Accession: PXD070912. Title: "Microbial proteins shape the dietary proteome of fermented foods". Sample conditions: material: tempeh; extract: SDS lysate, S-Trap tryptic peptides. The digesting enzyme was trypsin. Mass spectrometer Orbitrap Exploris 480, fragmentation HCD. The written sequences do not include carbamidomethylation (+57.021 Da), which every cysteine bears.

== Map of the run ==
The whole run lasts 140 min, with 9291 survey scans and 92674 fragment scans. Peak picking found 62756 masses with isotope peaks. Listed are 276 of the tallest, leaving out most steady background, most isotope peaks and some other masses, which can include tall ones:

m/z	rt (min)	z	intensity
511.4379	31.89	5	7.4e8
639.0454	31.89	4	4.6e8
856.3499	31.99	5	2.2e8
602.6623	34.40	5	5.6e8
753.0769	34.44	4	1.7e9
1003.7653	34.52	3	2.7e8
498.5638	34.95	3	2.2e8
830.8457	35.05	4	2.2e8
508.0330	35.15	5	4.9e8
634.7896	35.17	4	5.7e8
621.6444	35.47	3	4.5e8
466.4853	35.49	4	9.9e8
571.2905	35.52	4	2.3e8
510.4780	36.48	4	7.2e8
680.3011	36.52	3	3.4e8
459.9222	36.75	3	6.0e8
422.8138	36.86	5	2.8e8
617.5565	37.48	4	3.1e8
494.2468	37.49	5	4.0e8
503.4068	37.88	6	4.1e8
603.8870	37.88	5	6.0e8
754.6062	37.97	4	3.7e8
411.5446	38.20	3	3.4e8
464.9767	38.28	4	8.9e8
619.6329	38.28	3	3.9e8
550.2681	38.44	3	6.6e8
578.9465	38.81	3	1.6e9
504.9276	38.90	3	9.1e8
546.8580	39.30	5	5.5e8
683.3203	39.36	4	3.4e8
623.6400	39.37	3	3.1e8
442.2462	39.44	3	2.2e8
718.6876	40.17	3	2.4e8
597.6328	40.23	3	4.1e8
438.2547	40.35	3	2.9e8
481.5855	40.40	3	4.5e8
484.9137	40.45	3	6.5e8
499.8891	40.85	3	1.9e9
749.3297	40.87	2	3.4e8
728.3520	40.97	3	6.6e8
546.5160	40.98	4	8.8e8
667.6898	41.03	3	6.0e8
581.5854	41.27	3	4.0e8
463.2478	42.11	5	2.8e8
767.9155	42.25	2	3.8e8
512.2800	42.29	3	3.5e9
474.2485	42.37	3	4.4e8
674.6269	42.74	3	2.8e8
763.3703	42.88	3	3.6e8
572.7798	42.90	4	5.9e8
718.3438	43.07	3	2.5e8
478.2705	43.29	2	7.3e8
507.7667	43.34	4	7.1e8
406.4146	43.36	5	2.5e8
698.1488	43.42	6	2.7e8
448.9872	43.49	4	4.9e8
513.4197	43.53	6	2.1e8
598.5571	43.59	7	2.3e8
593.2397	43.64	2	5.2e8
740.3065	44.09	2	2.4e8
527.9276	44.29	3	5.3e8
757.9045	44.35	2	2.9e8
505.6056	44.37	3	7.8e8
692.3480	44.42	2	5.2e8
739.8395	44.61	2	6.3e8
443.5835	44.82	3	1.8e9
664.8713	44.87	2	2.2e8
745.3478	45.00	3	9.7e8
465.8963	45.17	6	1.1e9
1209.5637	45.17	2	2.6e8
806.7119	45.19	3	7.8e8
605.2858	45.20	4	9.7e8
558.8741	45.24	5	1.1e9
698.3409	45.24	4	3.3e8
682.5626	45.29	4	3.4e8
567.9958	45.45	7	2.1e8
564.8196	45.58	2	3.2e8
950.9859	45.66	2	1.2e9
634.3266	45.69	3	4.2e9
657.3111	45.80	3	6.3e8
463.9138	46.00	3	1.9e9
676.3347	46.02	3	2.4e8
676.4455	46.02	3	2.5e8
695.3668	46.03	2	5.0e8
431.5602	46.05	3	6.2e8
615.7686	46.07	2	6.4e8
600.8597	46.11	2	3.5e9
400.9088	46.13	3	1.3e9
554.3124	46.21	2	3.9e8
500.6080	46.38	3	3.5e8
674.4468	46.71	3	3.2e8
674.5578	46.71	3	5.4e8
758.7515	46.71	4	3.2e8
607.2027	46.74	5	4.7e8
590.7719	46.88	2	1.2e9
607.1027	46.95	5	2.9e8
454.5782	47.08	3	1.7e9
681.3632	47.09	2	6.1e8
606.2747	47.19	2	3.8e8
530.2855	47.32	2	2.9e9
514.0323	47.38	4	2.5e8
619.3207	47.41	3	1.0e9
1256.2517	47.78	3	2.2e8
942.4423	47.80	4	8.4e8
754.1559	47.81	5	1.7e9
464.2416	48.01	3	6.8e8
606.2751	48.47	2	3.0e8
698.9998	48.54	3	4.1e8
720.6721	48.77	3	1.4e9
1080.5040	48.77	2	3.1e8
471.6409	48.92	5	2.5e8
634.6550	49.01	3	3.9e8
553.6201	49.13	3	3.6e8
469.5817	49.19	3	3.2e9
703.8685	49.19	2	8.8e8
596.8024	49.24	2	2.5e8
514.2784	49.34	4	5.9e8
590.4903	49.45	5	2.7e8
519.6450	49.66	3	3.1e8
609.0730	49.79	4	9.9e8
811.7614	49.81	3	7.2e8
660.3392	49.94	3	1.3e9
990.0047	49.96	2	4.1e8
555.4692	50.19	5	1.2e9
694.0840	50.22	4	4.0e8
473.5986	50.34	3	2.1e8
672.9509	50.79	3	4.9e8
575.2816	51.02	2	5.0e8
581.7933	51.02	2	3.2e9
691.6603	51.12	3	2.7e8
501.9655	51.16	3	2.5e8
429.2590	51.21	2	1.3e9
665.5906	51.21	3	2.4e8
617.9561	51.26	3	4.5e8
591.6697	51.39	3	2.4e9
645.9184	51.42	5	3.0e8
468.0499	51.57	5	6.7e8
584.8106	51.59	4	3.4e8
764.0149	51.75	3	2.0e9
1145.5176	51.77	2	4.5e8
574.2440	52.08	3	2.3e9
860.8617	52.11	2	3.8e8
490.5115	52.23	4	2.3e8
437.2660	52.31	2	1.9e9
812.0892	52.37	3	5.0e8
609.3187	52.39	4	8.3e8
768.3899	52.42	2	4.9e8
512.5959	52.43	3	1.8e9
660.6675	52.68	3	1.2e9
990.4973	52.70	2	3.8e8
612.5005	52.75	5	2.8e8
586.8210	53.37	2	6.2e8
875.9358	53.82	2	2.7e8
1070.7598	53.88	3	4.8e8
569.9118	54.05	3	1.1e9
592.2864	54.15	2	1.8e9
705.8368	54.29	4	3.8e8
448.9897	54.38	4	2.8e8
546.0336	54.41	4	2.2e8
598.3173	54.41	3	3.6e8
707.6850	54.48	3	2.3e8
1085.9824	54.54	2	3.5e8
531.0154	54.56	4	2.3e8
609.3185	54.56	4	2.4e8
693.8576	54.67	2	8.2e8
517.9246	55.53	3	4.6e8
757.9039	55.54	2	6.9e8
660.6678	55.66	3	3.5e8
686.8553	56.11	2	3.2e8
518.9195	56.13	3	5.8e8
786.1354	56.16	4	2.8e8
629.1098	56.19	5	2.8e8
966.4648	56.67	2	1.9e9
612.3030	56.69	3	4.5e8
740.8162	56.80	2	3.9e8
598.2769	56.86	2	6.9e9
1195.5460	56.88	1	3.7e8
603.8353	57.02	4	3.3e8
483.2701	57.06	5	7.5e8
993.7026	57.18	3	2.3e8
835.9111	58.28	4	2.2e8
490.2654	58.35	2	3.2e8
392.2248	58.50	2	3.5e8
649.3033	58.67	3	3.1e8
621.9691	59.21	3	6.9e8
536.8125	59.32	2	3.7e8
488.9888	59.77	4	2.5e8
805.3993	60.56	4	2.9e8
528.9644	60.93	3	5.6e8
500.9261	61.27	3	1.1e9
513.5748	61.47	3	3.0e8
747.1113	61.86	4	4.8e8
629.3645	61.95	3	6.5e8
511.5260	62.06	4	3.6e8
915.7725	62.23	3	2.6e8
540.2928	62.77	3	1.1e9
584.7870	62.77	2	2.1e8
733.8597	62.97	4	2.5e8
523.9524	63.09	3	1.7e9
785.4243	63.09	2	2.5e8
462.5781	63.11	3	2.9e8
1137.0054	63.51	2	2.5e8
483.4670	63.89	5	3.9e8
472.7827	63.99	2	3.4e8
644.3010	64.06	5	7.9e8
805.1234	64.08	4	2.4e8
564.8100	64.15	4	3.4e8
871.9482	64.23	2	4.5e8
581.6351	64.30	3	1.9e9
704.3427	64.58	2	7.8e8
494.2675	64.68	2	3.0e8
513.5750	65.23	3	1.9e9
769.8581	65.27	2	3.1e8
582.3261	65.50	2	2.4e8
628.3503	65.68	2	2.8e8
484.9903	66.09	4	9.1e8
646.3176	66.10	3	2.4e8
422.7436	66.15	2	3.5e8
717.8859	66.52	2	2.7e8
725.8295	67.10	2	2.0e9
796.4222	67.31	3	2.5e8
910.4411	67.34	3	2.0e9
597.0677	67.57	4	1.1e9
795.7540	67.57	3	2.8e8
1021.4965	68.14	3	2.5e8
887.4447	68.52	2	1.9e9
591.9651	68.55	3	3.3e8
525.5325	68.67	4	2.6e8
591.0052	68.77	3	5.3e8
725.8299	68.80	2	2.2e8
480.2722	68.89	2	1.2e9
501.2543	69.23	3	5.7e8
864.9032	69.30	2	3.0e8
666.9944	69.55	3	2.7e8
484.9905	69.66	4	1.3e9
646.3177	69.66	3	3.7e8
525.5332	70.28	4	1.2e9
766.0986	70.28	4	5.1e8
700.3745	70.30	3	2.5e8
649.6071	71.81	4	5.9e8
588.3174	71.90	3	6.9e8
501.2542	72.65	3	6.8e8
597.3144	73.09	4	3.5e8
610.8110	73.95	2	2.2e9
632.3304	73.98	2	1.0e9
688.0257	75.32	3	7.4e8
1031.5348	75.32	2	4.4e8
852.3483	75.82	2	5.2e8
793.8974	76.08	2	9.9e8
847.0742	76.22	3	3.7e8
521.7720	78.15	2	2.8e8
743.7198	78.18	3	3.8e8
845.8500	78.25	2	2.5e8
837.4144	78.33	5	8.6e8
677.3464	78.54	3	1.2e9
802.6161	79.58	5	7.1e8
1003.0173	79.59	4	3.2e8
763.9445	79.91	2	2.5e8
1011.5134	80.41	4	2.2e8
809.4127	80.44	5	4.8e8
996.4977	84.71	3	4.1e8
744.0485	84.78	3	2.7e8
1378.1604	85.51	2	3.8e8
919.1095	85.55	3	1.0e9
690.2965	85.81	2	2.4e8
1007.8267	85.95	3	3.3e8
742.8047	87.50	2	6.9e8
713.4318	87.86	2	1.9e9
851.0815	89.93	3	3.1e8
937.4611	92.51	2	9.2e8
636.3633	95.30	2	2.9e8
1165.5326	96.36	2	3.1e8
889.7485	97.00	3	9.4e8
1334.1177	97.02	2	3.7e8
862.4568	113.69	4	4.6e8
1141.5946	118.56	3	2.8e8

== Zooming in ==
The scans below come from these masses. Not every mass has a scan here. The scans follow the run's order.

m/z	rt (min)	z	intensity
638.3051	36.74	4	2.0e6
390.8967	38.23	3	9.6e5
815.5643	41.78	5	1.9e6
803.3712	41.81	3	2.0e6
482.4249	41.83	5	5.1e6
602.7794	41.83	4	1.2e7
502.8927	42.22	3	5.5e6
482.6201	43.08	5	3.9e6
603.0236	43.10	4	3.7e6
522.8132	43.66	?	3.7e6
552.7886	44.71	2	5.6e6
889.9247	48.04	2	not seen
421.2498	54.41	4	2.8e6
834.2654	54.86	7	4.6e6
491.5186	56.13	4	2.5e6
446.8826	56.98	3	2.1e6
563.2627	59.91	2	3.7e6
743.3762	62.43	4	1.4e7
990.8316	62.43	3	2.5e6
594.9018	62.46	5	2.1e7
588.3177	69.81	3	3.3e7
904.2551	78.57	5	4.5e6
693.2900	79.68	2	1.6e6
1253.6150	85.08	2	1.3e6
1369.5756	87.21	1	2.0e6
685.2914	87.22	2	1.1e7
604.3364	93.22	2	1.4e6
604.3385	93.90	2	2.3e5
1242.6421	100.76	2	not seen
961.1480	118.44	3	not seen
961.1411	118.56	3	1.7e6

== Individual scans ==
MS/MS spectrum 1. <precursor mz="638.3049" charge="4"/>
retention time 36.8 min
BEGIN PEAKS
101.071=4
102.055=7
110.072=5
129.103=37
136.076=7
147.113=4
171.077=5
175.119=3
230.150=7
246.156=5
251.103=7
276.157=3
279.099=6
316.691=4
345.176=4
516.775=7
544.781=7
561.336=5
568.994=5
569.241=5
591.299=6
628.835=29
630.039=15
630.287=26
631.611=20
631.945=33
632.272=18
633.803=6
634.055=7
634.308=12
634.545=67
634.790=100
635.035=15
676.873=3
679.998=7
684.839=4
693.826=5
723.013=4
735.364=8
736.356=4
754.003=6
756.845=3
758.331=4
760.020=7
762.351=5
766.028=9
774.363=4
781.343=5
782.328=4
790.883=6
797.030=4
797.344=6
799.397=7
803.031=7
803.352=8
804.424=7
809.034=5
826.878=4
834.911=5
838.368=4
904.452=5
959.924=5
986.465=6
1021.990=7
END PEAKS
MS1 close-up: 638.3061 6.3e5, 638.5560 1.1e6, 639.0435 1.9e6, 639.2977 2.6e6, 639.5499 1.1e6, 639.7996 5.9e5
Likeliest peptide: TKDYASDTAQTSKDYAGDAAQKSK
Conf.: 0.99
Peak assignments: 129.103 y1-H2O; 634.308 prec-NH3(4+) 13C; 735.364 y14(2+); 634.055 prec-NH3(4+); 799.397 y15(2+); 230.150 b2; 136.076 imm. Y; 804.424 y8; 1021.990 y20(2+); 633.803 prec-H2O(4+); 986.465 y19(2+); 790.883 y15-NH3(2+); 959.924 b18(2+); 834.911 y16(2+); 781.343 b7; 561.336 y5; 101.071 imm. Q; 147.113 y1; 684.839 y13(2+); 316.691 y6(2+); 774.363 y22(3+); 838.368 b15(2+); 345.176 b3; 756.845 b14(2+)

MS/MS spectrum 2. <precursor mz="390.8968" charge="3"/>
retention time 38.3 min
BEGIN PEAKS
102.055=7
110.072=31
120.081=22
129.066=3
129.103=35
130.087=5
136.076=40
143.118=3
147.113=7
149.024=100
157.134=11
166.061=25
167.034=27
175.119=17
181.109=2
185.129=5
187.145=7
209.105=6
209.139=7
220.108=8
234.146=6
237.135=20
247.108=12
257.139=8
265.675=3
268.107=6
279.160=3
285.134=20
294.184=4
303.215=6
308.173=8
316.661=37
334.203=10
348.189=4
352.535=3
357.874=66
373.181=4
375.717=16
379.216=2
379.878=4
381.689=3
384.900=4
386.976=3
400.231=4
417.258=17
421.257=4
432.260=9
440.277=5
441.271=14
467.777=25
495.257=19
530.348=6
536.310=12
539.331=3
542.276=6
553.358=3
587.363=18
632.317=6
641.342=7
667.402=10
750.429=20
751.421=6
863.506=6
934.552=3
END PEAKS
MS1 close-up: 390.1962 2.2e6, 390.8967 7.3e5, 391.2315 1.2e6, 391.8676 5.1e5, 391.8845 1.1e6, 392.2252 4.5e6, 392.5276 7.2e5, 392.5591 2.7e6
Likeliest peptide: VHALYGLNKR
Conf.: 0.99
Peak assignments: 357.874 y9(3+); 136.076 imm. Y; 110.072 imm. H; 467.777 y8(2+); 750.429 y6; 237.135 b2; 587.363 y5; 417.258 y3; 175.119 y1; 375.717 y6(2+); 536.310 y9(2+); 432.260 y7(2+); 308.173 b3; 209.139 a2; 641.342 b6; 303.215 y2; 863.506 y7; 530.348 y4; 294.184 y5(2+); 421.257 b4; 400.231 y3-NH3; 265.675 y4(2+); 934.552 y8

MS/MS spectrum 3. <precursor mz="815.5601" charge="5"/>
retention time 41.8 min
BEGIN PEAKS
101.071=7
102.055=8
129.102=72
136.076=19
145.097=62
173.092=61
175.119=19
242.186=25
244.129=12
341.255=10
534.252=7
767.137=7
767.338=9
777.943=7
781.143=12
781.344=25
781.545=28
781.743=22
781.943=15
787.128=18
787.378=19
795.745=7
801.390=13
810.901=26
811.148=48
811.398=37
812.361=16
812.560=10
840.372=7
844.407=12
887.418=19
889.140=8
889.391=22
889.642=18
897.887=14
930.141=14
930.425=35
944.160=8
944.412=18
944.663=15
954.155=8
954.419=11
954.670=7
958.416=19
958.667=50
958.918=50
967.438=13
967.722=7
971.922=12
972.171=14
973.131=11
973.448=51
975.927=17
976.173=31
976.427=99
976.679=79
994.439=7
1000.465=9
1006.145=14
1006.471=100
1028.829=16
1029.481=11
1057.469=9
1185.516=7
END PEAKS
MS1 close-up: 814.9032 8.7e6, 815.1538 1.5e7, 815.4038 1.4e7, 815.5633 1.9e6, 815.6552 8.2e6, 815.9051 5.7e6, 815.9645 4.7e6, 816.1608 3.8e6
Likeliest peptide: TAAGGYSDDINKQHDTTNAYGVDTGRQHSSGGYDGDTNK
Conf.: 0.60
Next best: other [0.40]
Peak assignments: 129.102 y1-H2O; 145.097 a2; 173.092 b2; 781.545 y37(5+) 13C2; 781.344 y37(5+) 13C; 781.743 y37(5+) 13C3; 136.076 imm. Y; 975.927 y19(2+); 897.887 y17(2+); 244.129 b3; 781.143 y37(5+); 971.922 b19-H2O(2+); 1057.469 y20(2+); 840.372 y16(2+); 534.252 y5; 101.071 imm. Q

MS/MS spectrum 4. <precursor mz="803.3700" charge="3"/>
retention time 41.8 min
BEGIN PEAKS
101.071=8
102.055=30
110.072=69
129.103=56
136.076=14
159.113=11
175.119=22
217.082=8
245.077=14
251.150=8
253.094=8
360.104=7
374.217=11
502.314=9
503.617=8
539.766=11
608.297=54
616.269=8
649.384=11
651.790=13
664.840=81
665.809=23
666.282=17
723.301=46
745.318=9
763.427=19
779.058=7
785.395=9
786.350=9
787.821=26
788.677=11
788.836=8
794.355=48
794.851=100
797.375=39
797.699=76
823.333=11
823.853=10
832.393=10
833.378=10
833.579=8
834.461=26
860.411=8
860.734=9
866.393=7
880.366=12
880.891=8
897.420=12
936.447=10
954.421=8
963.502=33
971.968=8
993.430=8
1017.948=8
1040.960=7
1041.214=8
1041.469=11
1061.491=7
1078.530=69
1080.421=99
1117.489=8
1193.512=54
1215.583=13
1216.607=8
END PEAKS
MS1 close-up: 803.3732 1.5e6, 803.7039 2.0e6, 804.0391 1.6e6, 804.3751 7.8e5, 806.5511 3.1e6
Likeliest peptide: TNERDEGYDLHDEANFKQAR
Conf.: 0.99
Peak assignments: 1080.421 b9; 664.840 y11(2+); 797.699 prec-NH3(3+); 110.072 imm. H; 1078.530 y9; 608.297 y10(2+); 1193.512 b10; 723.301 b12(2+); 797.375 prec-H2O(3+); 963.502 y8; 102.055 imm. E; 787.821 b13(2+); 834.461 y7; 175.119 y1; 763.427 y6; 245.077 internal DE; 136.076 imm. Y; 1215.583 y10; 880.366 b15(2+); 823.333 b14(2+); 539.766 y9(2+); 374.217 y3; 649.384 y5; 832.393 y14(2+); 745.318 b6; 502.314 y4; 101.071 imm. Q; 253.094 internal HD; 954.421 y16(2+); 616.269 b5; 1117.489 b19(2+); 217.082 internal DE-CO; 251.150 internal LH; 1017.948 b17(2+); 1061.491 y9-NH3

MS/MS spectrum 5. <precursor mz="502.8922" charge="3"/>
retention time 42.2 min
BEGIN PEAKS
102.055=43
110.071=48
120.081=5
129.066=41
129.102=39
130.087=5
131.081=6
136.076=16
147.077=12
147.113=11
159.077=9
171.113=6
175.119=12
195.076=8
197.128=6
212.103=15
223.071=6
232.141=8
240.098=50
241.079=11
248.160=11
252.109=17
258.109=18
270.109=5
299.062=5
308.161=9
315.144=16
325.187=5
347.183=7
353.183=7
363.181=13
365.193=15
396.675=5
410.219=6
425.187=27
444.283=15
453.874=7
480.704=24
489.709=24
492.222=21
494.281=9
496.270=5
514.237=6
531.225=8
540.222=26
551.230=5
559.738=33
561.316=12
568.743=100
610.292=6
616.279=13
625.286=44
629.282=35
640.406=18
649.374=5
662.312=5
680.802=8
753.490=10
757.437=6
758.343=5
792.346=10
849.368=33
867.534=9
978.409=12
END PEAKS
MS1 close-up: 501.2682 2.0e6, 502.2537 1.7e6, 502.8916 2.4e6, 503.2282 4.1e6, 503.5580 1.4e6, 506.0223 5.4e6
Likeliest peptide: EQLGTEGYHEMGR
Conf.: 0.99
Peak assignments: 568.743 y10(2+); 240.098 b2-H2O; 110.071 imm. H; 625.286 y11(2+); 102.055 a1; 629.282 y5; 849.368 y7; 559.738 y10-H2O(2+); 425.187 y7(2+); 489.709 y8(2+); 480.704 y8-H2O(2+); 492.222 y4; 258.109 b2; 315.144 y5(2+); 136.076 imm. Y; 616.279 y11-H2O(2+); 363.181 y3; 978.409 y8; 175.119 y1; 241.079 b2-NH3; 792.346 y6; 159.077 internal GT; 232.141 y2; 680.802 y12-NH3(2+); 531.225 y9-H2O(2+); 353.183 b3-H2O; 131.081 internal GT-CO; 171.113 internal LG; 396.675 y6(2+)

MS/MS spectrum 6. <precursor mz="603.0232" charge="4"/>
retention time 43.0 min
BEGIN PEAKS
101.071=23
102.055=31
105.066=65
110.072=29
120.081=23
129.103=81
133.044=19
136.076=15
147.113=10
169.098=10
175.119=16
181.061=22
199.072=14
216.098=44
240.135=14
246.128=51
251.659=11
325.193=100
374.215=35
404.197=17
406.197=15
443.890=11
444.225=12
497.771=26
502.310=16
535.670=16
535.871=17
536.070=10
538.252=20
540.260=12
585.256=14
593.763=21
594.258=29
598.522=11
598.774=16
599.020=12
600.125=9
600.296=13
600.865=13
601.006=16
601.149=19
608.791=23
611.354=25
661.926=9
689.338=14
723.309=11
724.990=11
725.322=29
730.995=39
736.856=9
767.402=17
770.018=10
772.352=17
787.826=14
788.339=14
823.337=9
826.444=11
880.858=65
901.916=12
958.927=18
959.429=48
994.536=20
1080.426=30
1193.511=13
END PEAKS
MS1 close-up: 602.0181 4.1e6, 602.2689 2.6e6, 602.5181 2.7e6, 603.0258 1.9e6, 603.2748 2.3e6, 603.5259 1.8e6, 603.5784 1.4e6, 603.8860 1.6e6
Compared with scan 4, this peptide measures about 0.98 Da heavier. Shared peaks include that scan's b9, b10, b12(2+), b13(2+), b14(2+), y1, y3 and y4. Moved by the same mass, divided by the ion's charge: that scan's b15(2+) to 880.858, y9(2+) to 540.260, y10(2+) to 608.791.
Likeliest peptide: TNERDEGYDLHDEAN(+0.98)FKQAR
Conf.: 0.99
Peak assignments: 325.193 y5(2+); 880.858 b15(2+); 216.098 b2; 374.215 y3; 102.055 imm. E; 1080.426 b9; 110.072 imm. H; 120.081 imm. F; 608.791 y10(2+); 101.071 imm. Q; 598.774 prec-H2O(4+) 13C; 175.119 y1; 502.310 y4; 136.076 imm. Y; 406.197 y10(3+); 787.826 b13(2+); 199.072 b2-NH3; 1193.511 b10; 540.260 y9(2+); 444.225 y11(3+) 13C; 599.020 prec-H2O(4+) 13C2; 443.890 y11(3+); 251.659 y4(2+); 598.522 prec-H2O(4+); 723.309 b12(2+); 770.018 y19(3+); 823.337 b14(2+)

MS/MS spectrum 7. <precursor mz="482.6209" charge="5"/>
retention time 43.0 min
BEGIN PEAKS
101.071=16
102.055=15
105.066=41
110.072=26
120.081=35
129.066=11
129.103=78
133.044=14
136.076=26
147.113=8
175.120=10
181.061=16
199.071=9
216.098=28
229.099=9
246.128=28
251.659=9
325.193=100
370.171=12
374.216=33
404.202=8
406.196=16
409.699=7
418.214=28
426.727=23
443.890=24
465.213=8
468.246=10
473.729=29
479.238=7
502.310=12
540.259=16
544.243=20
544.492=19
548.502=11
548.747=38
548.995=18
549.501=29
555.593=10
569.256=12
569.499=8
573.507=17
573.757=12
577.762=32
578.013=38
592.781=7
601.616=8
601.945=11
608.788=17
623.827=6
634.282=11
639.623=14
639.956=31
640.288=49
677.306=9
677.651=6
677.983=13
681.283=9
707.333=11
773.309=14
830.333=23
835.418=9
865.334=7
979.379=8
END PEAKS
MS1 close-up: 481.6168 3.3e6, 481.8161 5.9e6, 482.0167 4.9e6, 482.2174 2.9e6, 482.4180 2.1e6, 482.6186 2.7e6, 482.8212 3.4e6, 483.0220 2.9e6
The same neutral mass as scan 6, in a different charge state and at about the same time. Recurring here: scan 6's y3, y4, y4(2+), y5(2+), y9(2+), y10(2+), y10(3+) and y11(3+).
Likeliest peptide: TNERDEGYDLHDEAN(+0.98)FKQAR
Conf.: 0.85
Next best: other [0.15]
Peak assignments: 325.193 y5(2+); 120.081 imm. F; 374.216 y3; 216.098 b2; 136.076 imm. Y; 110.072 imm. H; 443.890 y11(3+); 608.788 y10(2+); 406.196 y10(3+); 540.259 y9(2+); 101.071 imm. Q; 102.055 imm. E; 502.310 y4; 175.120 y1; 555.593 y14(3+); 251.659 y4(2+); 199.071 b2-NH3

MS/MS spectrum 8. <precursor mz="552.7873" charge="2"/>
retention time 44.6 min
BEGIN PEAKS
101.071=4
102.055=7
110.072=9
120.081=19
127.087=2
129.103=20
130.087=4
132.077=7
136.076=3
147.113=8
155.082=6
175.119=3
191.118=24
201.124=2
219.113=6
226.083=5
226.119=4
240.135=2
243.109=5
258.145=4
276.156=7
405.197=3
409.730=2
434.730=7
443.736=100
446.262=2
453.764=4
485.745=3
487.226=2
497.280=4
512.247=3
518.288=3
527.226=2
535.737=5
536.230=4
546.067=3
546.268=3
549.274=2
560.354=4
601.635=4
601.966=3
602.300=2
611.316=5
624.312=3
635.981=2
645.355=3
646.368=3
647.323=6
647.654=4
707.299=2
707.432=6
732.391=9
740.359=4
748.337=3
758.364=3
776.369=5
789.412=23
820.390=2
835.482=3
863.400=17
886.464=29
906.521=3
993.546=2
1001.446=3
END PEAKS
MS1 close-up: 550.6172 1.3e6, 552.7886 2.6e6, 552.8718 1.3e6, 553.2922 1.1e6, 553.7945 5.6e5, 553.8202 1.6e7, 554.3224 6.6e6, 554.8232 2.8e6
Likeliest peptide: AFPGSAQAVEK
Conf.: 0.99
Peak assignments: 443.736 y9(2+); 886.464 y9; 191.118 a2; 789.412 y8; 129.103 y1-H2O; 120.081 imm. F; 732.391 y7; 147.113 y1; 434.730 y9-H2O(2+); 102.055 imm. E; 276.156 y2; 155.082 internal PG; 219.113 b2; 258.145 y2-H2O; 130.087 y1-NH3; 101.071 imm. Q; 512.247 internal PGSAQA; 645.355 y6; 446.262 y4; 127.087 internal PG-CO

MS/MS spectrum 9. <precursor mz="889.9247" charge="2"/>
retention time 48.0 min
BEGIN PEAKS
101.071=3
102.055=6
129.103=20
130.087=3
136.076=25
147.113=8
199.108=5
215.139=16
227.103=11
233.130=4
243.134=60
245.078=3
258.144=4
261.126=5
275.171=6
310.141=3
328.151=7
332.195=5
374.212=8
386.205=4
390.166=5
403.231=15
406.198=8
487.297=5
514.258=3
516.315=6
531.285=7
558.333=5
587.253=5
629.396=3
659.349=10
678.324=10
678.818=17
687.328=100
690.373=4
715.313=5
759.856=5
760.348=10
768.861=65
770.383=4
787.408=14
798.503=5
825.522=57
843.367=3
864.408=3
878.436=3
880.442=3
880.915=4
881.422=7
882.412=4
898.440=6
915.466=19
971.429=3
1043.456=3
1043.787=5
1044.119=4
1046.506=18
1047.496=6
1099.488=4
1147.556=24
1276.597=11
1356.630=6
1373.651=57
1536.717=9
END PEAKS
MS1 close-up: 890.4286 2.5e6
Likeliest peptide: IEYPETMQQQQQQK
Conf.: 0.99
Peak assignments: 687.328 y11(2+); 768.861 y12(2+); 243.134 b2; 1373.651 y11; 136.076 imm. Y; 1147.556 y9; 129.103 y1-H2O; 915.466 y7; 1046.506 y8; 678.818 y11-NH3(2+); 215.139 a2; 403.231 y3; 787.408 y6; 1276.597 y10; 227.103 internal PE; 678.324 y11-H2O(2+); 659.349 y5; 760.348 y12-NH3(2+); 1536.717 y12; 406.198 b3; 147.113 y1; 328.151 internal PET; 531.285 y4; 881.422 prec-H2O(2+) 13C; 275.171 y2; 1356.630 y11-NH3; 898.440 y7-NH3; 102.055 imm. E; 261.126 internal YP; 759.856 y12-H2O(2+); 715.313 internal PETMQQ; 390.166 internal EYP; 587.253 internal PETMQ; 199.108 internal PE-CO; 386.205 y3-NH3; 770.383 y6-NH3; 233.130 internal YP-CO; 258.144 y2-NH3; 880.915 prec-H2O(2+); 310.141 internal PET-H2O; 130.087 y1-NH3; 514.258 y4-NH3; 101.071 imm. Q

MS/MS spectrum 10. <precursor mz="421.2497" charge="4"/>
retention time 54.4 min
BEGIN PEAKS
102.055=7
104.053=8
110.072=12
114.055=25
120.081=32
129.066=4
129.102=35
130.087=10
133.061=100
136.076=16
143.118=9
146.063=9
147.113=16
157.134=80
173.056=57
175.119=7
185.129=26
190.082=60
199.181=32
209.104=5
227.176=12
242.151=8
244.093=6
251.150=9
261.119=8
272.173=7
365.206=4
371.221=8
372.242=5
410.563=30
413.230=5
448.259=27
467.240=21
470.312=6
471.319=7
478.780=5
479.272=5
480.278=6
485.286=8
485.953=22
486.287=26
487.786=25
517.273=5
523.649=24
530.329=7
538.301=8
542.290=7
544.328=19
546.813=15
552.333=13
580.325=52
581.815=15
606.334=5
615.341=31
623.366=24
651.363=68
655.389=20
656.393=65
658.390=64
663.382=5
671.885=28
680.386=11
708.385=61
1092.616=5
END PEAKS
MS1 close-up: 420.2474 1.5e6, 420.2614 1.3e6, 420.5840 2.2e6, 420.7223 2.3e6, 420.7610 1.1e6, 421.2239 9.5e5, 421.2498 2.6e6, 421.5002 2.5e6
Likeliest peptide: (+42.01)-ALILHATKANKNAFK
Conf.: 0.90
Peak assignments: 129.102 y1-H2O; 120.081 imm. F; 615.341 y11(2+); 410.563 y11(3+); 671.885 y12(2+); 448.259 y12(3+); 486.287 y13(3+) 13C; 114.055 b1; 523.649 y14(3+); 485.953 y13(3+); 147.113 y1; 546.813 y10(2+); 110.072 imm. H; 130.087 y1-NH3; 538.301 y10-NH3(2+); 606.334 y11-H2O(2+); 1092.616 y10

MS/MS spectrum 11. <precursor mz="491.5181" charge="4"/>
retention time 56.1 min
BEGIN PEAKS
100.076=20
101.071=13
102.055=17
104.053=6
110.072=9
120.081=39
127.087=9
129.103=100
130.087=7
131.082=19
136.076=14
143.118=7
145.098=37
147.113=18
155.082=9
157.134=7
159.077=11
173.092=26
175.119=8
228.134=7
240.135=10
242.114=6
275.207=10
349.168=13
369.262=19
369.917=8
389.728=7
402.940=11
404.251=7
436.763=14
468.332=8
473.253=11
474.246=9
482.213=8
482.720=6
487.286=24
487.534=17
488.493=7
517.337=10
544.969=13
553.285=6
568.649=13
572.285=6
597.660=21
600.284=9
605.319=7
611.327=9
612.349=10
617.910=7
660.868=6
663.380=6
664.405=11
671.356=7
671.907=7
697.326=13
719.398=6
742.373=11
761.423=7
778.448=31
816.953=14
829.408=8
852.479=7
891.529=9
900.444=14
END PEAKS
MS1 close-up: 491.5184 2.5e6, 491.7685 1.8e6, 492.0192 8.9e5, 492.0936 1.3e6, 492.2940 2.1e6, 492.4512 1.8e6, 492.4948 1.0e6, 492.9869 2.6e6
Likeliest peptide: ATSAGLKDQEAINFLEKK
Conf.: 0.99
Peak assignments: 129.103 y1-H2O; 120.081 imm. F; 145.098 a2; 778.448 y6; 173.092 b2; 597.660 y16(3+); 147.113 y1; 102.055 imm. E; 816.953 y14(2+); 101.071 imm. Q; 544.969 y14(3+); 568.649 y15(3+); 664.405 y5; 275.207 y2; 517.337 y4; 891.529 y7; 155.082 b2-H2O; 389.728 y6(2+); 130.087 y1-NH3; 761.423 y6-NH3; 404.251 y3; 852.479 y15(2+); 242.114 b3-H2O

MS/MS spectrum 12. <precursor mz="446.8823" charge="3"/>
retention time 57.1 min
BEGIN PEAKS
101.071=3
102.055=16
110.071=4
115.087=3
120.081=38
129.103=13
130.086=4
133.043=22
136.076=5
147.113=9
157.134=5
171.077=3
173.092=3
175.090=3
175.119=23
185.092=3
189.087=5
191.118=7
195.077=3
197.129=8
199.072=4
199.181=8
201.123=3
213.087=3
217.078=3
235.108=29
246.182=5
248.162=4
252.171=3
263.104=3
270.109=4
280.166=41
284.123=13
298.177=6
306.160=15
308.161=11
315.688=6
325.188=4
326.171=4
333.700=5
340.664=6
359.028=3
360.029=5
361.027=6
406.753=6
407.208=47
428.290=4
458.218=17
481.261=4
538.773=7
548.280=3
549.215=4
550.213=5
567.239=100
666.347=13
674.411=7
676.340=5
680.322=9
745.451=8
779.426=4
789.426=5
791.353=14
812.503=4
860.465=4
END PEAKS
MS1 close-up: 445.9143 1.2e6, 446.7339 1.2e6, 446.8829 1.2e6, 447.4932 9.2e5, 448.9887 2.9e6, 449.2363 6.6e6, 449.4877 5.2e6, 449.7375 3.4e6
Likeliest peptide: DFDTAIQHYTK
Conf.: 0.99
Peak assignments: 120.081 imm. F; 235.108 a2; 791.353 b7; 129.103 y1-H2O; 147.113 y1; 538.773 y9(2+); 789.426 y6; 550.213 b5; 136.076 imm. Y; 676.340 y5; 110.071 imm. H; 248.162 y2; 860.465 y7; 481.261 y8(2+); 130.086 y1-NH3; 263.104 b2; 548.280 y4; 101.071 imm. Q

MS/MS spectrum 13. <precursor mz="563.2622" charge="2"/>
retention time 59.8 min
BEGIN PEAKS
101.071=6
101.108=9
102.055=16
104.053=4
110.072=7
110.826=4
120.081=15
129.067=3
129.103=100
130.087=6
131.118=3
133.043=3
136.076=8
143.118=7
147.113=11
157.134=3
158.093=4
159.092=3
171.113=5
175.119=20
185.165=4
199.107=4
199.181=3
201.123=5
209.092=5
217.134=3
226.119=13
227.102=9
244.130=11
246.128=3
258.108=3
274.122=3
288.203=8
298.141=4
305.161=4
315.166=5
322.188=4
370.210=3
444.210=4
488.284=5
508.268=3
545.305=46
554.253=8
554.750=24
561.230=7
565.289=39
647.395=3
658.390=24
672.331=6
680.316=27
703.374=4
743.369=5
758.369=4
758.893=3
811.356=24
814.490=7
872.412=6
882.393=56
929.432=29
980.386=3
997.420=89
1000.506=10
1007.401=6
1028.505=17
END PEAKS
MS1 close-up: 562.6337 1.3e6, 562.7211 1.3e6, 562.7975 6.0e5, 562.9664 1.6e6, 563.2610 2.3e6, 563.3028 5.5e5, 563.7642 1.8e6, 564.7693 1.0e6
Likeliest peptide: KDAMDGWFR
Conf.: 0.99
Peak assignments: 997.420 y8; 882.393 y7; 565.289 y4; 680.316 y5; 554.750 prec-NH3(2+); 811.356 y6; 175.119 y1; 120.081 imm. F; 226.119 b2-H2O; 244.130 b2; 101.108 a1; 227.102 b2-NH3; 554.253 prec-H2O(2+); 561.230 b5; 315.166 b3; 298.141 b3-NH3; 158.093 y1-NH3; 305.161 y2-NH3; 104.053 imm. M; 322.188 y2; 159.092 imm. W; 980.386 y8-NH3; 508.268 y3

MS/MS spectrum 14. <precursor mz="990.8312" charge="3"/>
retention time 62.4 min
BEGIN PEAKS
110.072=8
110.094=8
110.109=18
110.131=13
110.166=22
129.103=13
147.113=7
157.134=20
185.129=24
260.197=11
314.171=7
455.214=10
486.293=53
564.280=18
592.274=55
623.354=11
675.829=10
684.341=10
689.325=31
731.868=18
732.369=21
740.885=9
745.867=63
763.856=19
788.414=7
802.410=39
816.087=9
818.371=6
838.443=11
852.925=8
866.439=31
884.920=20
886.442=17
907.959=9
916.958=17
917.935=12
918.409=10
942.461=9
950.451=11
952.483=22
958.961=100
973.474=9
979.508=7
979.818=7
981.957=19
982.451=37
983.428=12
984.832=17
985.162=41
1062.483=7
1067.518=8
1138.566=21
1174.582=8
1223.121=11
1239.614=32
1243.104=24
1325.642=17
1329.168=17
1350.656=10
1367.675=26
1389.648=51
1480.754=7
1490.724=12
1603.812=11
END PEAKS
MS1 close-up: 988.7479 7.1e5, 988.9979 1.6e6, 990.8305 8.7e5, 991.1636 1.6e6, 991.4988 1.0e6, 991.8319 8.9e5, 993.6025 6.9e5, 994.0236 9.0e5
Likeliest peptide: ALEPDHRVESEGGLIQTWNSQHPELK
Conf.: 0.99
Peak assignments: 745.867 b14(2+); 486.293 y4; 985.162 prec-NH3(3+); 802.410 b15(2+); 1239.614 y10; 689.325 b13(2+); 866.439 b16(2+); 1367.675 y11; 1243.104 b22(2+); 185.129 b2; 952.483 y8; 732.369 y12-NH3(2+); 1138.566 y9; 157.134 a2; 1329.168 y23(2+); 916.958 b17(2+); 984.832 prec-H2O(3+); 886.442 y23(3+); 129.103 y1-H2O; 1490.724 b14; 1603.812 b15; 838.443 y7; 260.197 y2; 623.354 y5; 1223.121 y21(2+); 1350.656 y11-NH3; 455.214 internal LEPD; 684.341 y11(2+); 675.829 y11-NH3(2+); 907.959 b17-H2O(2+); 740.885 y12(2+); 110.072 imm. H; 147.113 y1; 1480.754 y12; 314.171 b3; 788.414 y13-H2O(2+)

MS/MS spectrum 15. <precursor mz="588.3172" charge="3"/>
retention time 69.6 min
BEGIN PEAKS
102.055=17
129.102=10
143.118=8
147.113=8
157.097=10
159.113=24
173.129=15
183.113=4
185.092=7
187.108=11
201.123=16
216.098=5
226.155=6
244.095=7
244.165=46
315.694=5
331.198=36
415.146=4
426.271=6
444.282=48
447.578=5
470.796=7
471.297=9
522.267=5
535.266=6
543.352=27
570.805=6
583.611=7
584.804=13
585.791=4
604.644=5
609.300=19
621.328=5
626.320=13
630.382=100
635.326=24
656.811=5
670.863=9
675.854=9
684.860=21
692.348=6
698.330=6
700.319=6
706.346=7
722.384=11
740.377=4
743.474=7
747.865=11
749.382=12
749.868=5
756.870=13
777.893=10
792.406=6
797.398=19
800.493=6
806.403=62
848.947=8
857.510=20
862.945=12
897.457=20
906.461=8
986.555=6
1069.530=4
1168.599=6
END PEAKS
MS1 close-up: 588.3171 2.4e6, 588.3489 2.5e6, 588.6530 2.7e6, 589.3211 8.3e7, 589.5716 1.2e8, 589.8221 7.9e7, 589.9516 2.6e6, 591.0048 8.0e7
Likeliest peptide: NELDKGIGTIISSPYR
Conf.: 0.60
Next best: other [0.40]
Peak assignments: 609.300 y5; 102.055 imm. E; 722.384 y6; 244.095 b2; 216.098 a2; 522.267 y4

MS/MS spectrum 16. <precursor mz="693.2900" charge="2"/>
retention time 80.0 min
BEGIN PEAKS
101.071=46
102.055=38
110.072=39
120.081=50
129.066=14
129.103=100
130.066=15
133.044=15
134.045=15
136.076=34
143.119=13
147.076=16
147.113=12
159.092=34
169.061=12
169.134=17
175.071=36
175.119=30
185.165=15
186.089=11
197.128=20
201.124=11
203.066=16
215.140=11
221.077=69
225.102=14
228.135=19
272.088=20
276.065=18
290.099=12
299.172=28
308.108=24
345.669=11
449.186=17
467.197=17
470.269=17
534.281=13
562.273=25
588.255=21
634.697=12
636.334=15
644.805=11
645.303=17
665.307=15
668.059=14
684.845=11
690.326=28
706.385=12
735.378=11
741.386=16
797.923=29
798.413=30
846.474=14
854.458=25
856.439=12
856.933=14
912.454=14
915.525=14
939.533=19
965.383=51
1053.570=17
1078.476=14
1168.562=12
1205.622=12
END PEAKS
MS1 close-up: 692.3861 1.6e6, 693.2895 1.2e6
Likeliest peptide: FGPM(+15.99)IQCDLSSD
Conf.: 0.90
Next best: FGP(+15.99)MIQCDLSSD [0.05]
Positional isomers that this scan does not fully resolve.
Peak assignments (best match): 221.077 y2; 965.383 b8; 120.081 imm. F; 101.071 imm. Q; 690.326 b6; 562.273 b5; 308.108 y3; 449.186 b4; 203.066 y2-H2O; 134.045 y1; 133.044 imm. C(cam); 1078.476 b9; 290.099 y3-H2O

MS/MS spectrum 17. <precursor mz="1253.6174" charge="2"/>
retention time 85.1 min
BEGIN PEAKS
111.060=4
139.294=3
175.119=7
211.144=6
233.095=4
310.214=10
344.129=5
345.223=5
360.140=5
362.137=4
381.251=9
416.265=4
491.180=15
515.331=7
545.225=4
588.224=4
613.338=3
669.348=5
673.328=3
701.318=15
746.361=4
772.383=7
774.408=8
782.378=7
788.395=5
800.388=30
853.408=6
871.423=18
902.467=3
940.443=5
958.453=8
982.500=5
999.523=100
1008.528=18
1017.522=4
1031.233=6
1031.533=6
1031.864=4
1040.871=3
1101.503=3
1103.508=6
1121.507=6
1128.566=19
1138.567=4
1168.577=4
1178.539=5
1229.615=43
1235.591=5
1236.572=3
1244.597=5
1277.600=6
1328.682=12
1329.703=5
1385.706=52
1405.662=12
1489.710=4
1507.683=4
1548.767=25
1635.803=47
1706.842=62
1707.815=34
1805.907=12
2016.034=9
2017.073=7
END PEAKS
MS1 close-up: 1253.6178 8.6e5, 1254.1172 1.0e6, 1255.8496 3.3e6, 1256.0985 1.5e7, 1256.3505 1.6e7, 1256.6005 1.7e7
Likeliest peptide: unknown

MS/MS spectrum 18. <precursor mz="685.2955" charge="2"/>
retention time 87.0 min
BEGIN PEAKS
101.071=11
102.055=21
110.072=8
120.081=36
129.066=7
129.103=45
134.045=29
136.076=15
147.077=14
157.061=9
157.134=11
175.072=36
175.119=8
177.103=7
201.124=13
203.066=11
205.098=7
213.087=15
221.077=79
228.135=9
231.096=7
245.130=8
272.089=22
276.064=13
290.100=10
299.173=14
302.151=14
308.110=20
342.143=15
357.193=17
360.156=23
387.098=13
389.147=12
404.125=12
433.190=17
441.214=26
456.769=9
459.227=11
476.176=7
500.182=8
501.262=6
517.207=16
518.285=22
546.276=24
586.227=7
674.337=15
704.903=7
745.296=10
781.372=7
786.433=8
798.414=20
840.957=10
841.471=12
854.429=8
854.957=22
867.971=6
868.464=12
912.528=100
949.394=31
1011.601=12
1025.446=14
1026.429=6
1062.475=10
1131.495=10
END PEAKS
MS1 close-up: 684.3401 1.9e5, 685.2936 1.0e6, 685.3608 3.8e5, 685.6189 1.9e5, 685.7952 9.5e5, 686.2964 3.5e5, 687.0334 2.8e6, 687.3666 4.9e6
Compared with scan 16, this peptide measures about 15.99 Da lighter. Shared peaks include scan 16's y1, y2 and y3. Moved by the same mass: scan 16's b4 to 433.190, b5 to 546.276, b6 to 674.337, b8 to 949.394, b9 to 1062.475.
Likeliest peptide: FGPMIQCDLSSD
Conf.: 0.99
Peak assignments: 221.077 y2; 120.081 imm. F; 949.394 b8; 134.045 y1; 546.276 b5; 308.110 y3; 433.190 b4; 517.207 internal IQCD; 674.337 b6; 302.151 b3; 389.147 internal CDL; 404.125 internal QCD; 203.066 y2-H2O; 101.071 imm. Q; 290.100 y3-H2O; 1062.475 b9; 1131.495 b10-H2O; 205.098 b2; 177.103 a2

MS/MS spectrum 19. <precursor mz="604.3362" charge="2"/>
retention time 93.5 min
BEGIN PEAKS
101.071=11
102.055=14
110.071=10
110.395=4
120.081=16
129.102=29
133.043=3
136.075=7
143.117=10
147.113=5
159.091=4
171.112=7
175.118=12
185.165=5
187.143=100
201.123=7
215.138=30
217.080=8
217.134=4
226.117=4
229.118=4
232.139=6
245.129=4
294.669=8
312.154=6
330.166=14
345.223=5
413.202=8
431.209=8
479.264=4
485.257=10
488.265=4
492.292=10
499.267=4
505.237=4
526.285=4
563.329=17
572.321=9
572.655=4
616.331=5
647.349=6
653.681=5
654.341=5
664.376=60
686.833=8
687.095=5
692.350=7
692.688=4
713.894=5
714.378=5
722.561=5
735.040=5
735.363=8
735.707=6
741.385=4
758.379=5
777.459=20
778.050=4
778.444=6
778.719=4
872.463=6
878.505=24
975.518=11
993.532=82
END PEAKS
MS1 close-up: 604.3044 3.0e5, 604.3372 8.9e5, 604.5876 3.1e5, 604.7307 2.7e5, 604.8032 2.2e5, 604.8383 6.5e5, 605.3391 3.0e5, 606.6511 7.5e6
Likeliest peptide: TLDTLTAFLGR
Conf.: 0.99
Peak assignments: 187.143 a2; 993.532 y9; 664.376 y6; 215.138 b2; 878.505 y8; 777.459 y7; 563.329 y5; 120.081 imm. F; 330.166 b3; 175.118 y1; 975.518 y9-H2O; 143.117 internal LG-CO; 492.292 y4; 413.202 b4-H2O; 217.080 internal DT; 431.209 b4; 171.112 internal LG; 201.123 internal LD-CO; 312.154 b3-H2O; 647.349 y6-NH3; 232.139 y2; 345.223 y3; 229.118 internal LD; 526.285 b5-H2O; 488.265 y9-H2O(2+)

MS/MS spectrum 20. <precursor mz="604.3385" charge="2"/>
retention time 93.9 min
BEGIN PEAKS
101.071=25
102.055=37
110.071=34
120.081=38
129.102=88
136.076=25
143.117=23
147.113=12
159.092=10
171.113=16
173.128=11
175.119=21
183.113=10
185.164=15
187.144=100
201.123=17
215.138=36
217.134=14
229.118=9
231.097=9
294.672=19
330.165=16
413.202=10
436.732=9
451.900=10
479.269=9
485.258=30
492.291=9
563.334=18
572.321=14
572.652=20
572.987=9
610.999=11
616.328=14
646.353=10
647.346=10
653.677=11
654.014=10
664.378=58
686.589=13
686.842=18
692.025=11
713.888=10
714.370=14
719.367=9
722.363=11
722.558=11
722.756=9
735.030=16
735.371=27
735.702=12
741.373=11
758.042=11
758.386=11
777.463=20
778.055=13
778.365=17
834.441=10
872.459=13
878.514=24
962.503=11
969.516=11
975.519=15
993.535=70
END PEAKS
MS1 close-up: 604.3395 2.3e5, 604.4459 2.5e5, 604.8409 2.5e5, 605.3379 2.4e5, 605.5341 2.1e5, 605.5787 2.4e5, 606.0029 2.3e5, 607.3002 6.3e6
The same precursor as scan 19 and at about the same time. Recurring here: scan 19's b3, y1, y4, y5, y6, y7, y8 and y9.
Likeliest peptide: TLDTLTAFLGR
Conf.: 0.99
Peak assignments: 187.144 a2; 993.535 y9; 664.378 y6; 120.081 imm. F; 215.138 b2; 878.514 y8; 175.119 y1; 777.463 y7; 563.334 y5; 330.165 b3; 975.519 y9-H2O; 413.202 b4-H2O; 647.346 y6-NH3; 492.291 y4

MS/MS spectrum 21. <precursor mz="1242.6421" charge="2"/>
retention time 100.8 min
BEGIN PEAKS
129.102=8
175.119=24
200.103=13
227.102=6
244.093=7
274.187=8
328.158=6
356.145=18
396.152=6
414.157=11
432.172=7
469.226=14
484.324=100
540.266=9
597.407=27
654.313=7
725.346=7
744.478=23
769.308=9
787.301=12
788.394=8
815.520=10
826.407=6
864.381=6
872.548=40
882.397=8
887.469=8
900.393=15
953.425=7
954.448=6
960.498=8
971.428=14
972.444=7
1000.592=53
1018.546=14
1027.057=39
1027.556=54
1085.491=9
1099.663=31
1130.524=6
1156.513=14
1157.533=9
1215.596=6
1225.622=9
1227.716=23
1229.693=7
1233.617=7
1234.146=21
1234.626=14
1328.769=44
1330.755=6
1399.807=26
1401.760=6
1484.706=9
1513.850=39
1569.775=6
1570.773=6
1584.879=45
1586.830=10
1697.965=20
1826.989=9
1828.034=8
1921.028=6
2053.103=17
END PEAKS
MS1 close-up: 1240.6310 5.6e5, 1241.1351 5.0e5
Likeliest peptide: AGDSTPEELANATQVQGAFLPIVR
Conf.: 0.99
Peak assignments: 484.324 y4; 1027.556 y19(2+) 13C; 1000.592 y9; 1584.879 y15; 1328.769 y12; 1513.850 y14; 1027.057 y19(2+); 1099.663 y10; 597.407 y5; 1399.807 y13; 175.119 y1; 1227.716 y11; 744.478 y6; 1697.965 y16; 356.145 internal PEE; 2053.103 y19; 900.393 b9; 971.428 b10; 1156.513 b12; 1018.546 y19-NH3(2+); 469.226 internal PEEL; 787.301 b8; 414.157 b5-H2O; 815.520 y7; 540.266 internal PEELA; 1826.989 y17; 769.308 b8-H2O; 274.187 y2; 244.093 b3; 953.425 b10-H2O; 432.172 b5; 654.313 internal PEELAN; 227.102 internal PE

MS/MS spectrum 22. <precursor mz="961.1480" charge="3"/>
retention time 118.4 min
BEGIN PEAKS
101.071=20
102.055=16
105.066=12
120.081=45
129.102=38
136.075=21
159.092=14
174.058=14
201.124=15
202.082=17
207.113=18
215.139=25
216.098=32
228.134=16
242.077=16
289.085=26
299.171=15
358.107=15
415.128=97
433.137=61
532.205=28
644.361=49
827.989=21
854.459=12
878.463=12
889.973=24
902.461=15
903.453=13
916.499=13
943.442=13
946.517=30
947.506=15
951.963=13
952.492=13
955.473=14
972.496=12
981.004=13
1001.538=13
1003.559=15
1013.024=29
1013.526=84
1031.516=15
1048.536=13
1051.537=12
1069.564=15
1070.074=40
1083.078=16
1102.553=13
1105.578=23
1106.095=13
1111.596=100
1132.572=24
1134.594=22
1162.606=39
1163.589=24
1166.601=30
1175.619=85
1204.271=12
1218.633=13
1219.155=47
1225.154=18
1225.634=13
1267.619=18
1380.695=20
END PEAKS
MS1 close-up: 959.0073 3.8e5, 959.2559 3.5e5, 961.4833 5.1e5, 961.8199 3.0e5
Likeliest peptide: (+42.01)-MDSGVQGCILATLILHDEEIPVTAEK
Conf.: 0.90
Peak assignments: 1111.596 y20(2+); 415.128 b4-H2O; 1175.619 y21(2+); 433.137 b4; 644.361 y6; 129.102 y1-H2O; 946.517 y17(2+); 1166.601 y21-H2O(2+); 532.205 b5; 289.085 b2; 215.139 internal TL; 889.973 y16(2+); 1380.695 y12; 101.071 imm. Q; 1267.619 y11; 1225.154 y22(2+); 102.055 imm. E; 228.134 internal VQ; 1083.078 y19(2+); 358.107 b3-H2O; 201.124 internal VT; 174.058 b1; 955.473 prec-NH3(3+); 854.459 y15(2+)

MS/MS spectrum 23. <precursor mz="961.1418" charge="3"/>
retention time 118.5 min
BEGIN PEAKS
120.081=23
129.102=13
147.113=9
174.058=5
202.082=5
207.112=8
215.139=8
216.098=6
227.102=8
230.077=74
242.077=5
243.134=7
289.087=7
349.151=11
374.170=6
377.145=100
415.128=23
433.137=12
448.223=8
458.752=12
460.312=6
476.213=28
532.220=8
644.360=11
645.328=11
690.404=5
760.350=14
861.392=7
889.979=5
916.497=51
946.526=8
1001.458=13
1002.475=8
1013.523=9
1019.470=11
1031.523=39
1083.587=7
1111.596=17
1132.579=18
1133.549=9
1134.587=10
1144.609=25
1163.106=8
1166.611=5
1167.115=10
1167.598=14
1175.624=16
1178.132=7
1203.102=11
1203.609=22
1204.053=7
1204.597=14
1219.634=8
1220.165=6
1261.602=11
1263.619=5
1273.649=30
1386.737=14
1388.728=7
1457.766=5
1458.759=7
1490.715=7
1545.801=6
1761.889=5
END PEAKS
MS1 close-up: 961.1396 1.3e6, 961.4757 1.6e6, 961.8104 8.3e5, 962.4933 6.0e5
Same precursor as scan 22 and at about the same time. Shared peaks include that scan's b1, b2, b4, y6, y16(2+), y17(2+), y20(2+) and y21(2+).
Likeliest peptide: (+42.01)-MDSGVQGCILATLILHDEEIPVTAEK
Conf.: 0.90
Peak assignments: 415.128 b4-H2O; 1111.596 y20(2+); 1175.624 y21(2+); 129.102 y1-H2O; 433.137 b4; 644.360 y6; 1167.115 y21-NH3(2+); 147.113 y1; 946.526 y17(2+); 289.087 b2; 174.058 b1; 1166.611 y21-H2O(2+); 889.979 y16(2+)

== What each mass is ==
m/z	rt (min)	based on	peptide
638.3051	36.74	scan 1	TKDYASDTAQTSKDYAGDAAQKSK
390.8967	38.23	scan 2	VHALYGLNKR
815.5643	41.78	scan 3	TAAGGYSDDINKQHDTTNAYGVDTGRQHSSGGYDGDTNK (uncertain)
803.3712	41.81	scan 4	TNERDEGYDLHDEANFKQAR
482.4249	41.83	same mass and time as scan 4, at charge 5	TNERDEGYDLHDEANFKQAR
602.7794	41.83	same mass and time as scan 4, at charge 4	TNERDEGYDLHDEANFKQAR
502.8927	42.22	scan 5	EQLGTEGYHEMGR
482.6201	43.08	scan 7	TNERDEGYDLHDEAN(+0.98)FKQAR
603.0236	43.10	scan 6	TNERDEGYDLHDEAN(+0.98)FKQAR
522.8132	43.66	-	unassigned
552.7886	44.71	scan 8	AFPGSAQAVEK
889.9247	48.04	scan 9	IEYPETMQQQQQQK
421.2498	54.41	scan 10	(+42.01)-ALILHATKANKNAFK
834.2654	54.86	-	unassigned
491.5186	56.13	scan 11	ATSAGLKDQEAINFLEKK
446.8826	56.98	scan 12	DFDTAIQHYTK
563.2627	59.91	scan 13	KDAMDGWFR
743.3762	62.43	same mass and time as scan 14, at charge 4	ALEPDHRVESEGGLIQTWNSQHPELK
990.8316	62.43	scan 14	ALEPDHRVESEGGLIQTWNSQHPELK
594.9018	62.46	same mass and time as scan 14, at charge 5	ALEPDHRVESEGGLIQTWNSQHPELK
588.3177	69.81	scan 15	NELDKGIGTIISSPYR (uncertain)
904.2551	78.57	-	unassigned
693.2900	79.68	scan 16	FGPM(+15.99)IQCDLSSD (site uncertain)
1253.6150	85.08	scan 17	unassigned
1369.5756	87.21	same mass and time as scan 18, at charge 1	FGPMIQCDLSSD
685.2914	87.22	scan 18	FGPMIQCDLSSD
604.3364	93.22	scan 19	TLDTLTAFLGR
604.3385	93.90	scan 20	TLDTLTAFLGR
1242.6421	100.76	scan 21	AGDSTPEELANATQVQGAFLPIVR
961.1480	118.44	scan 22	(+42.01)-MDSGVQGCILATLILHDEEIPVTAEK
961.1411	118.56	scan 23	(+42.01)-MDSGVQGCILATLILHDEEIPVTAEK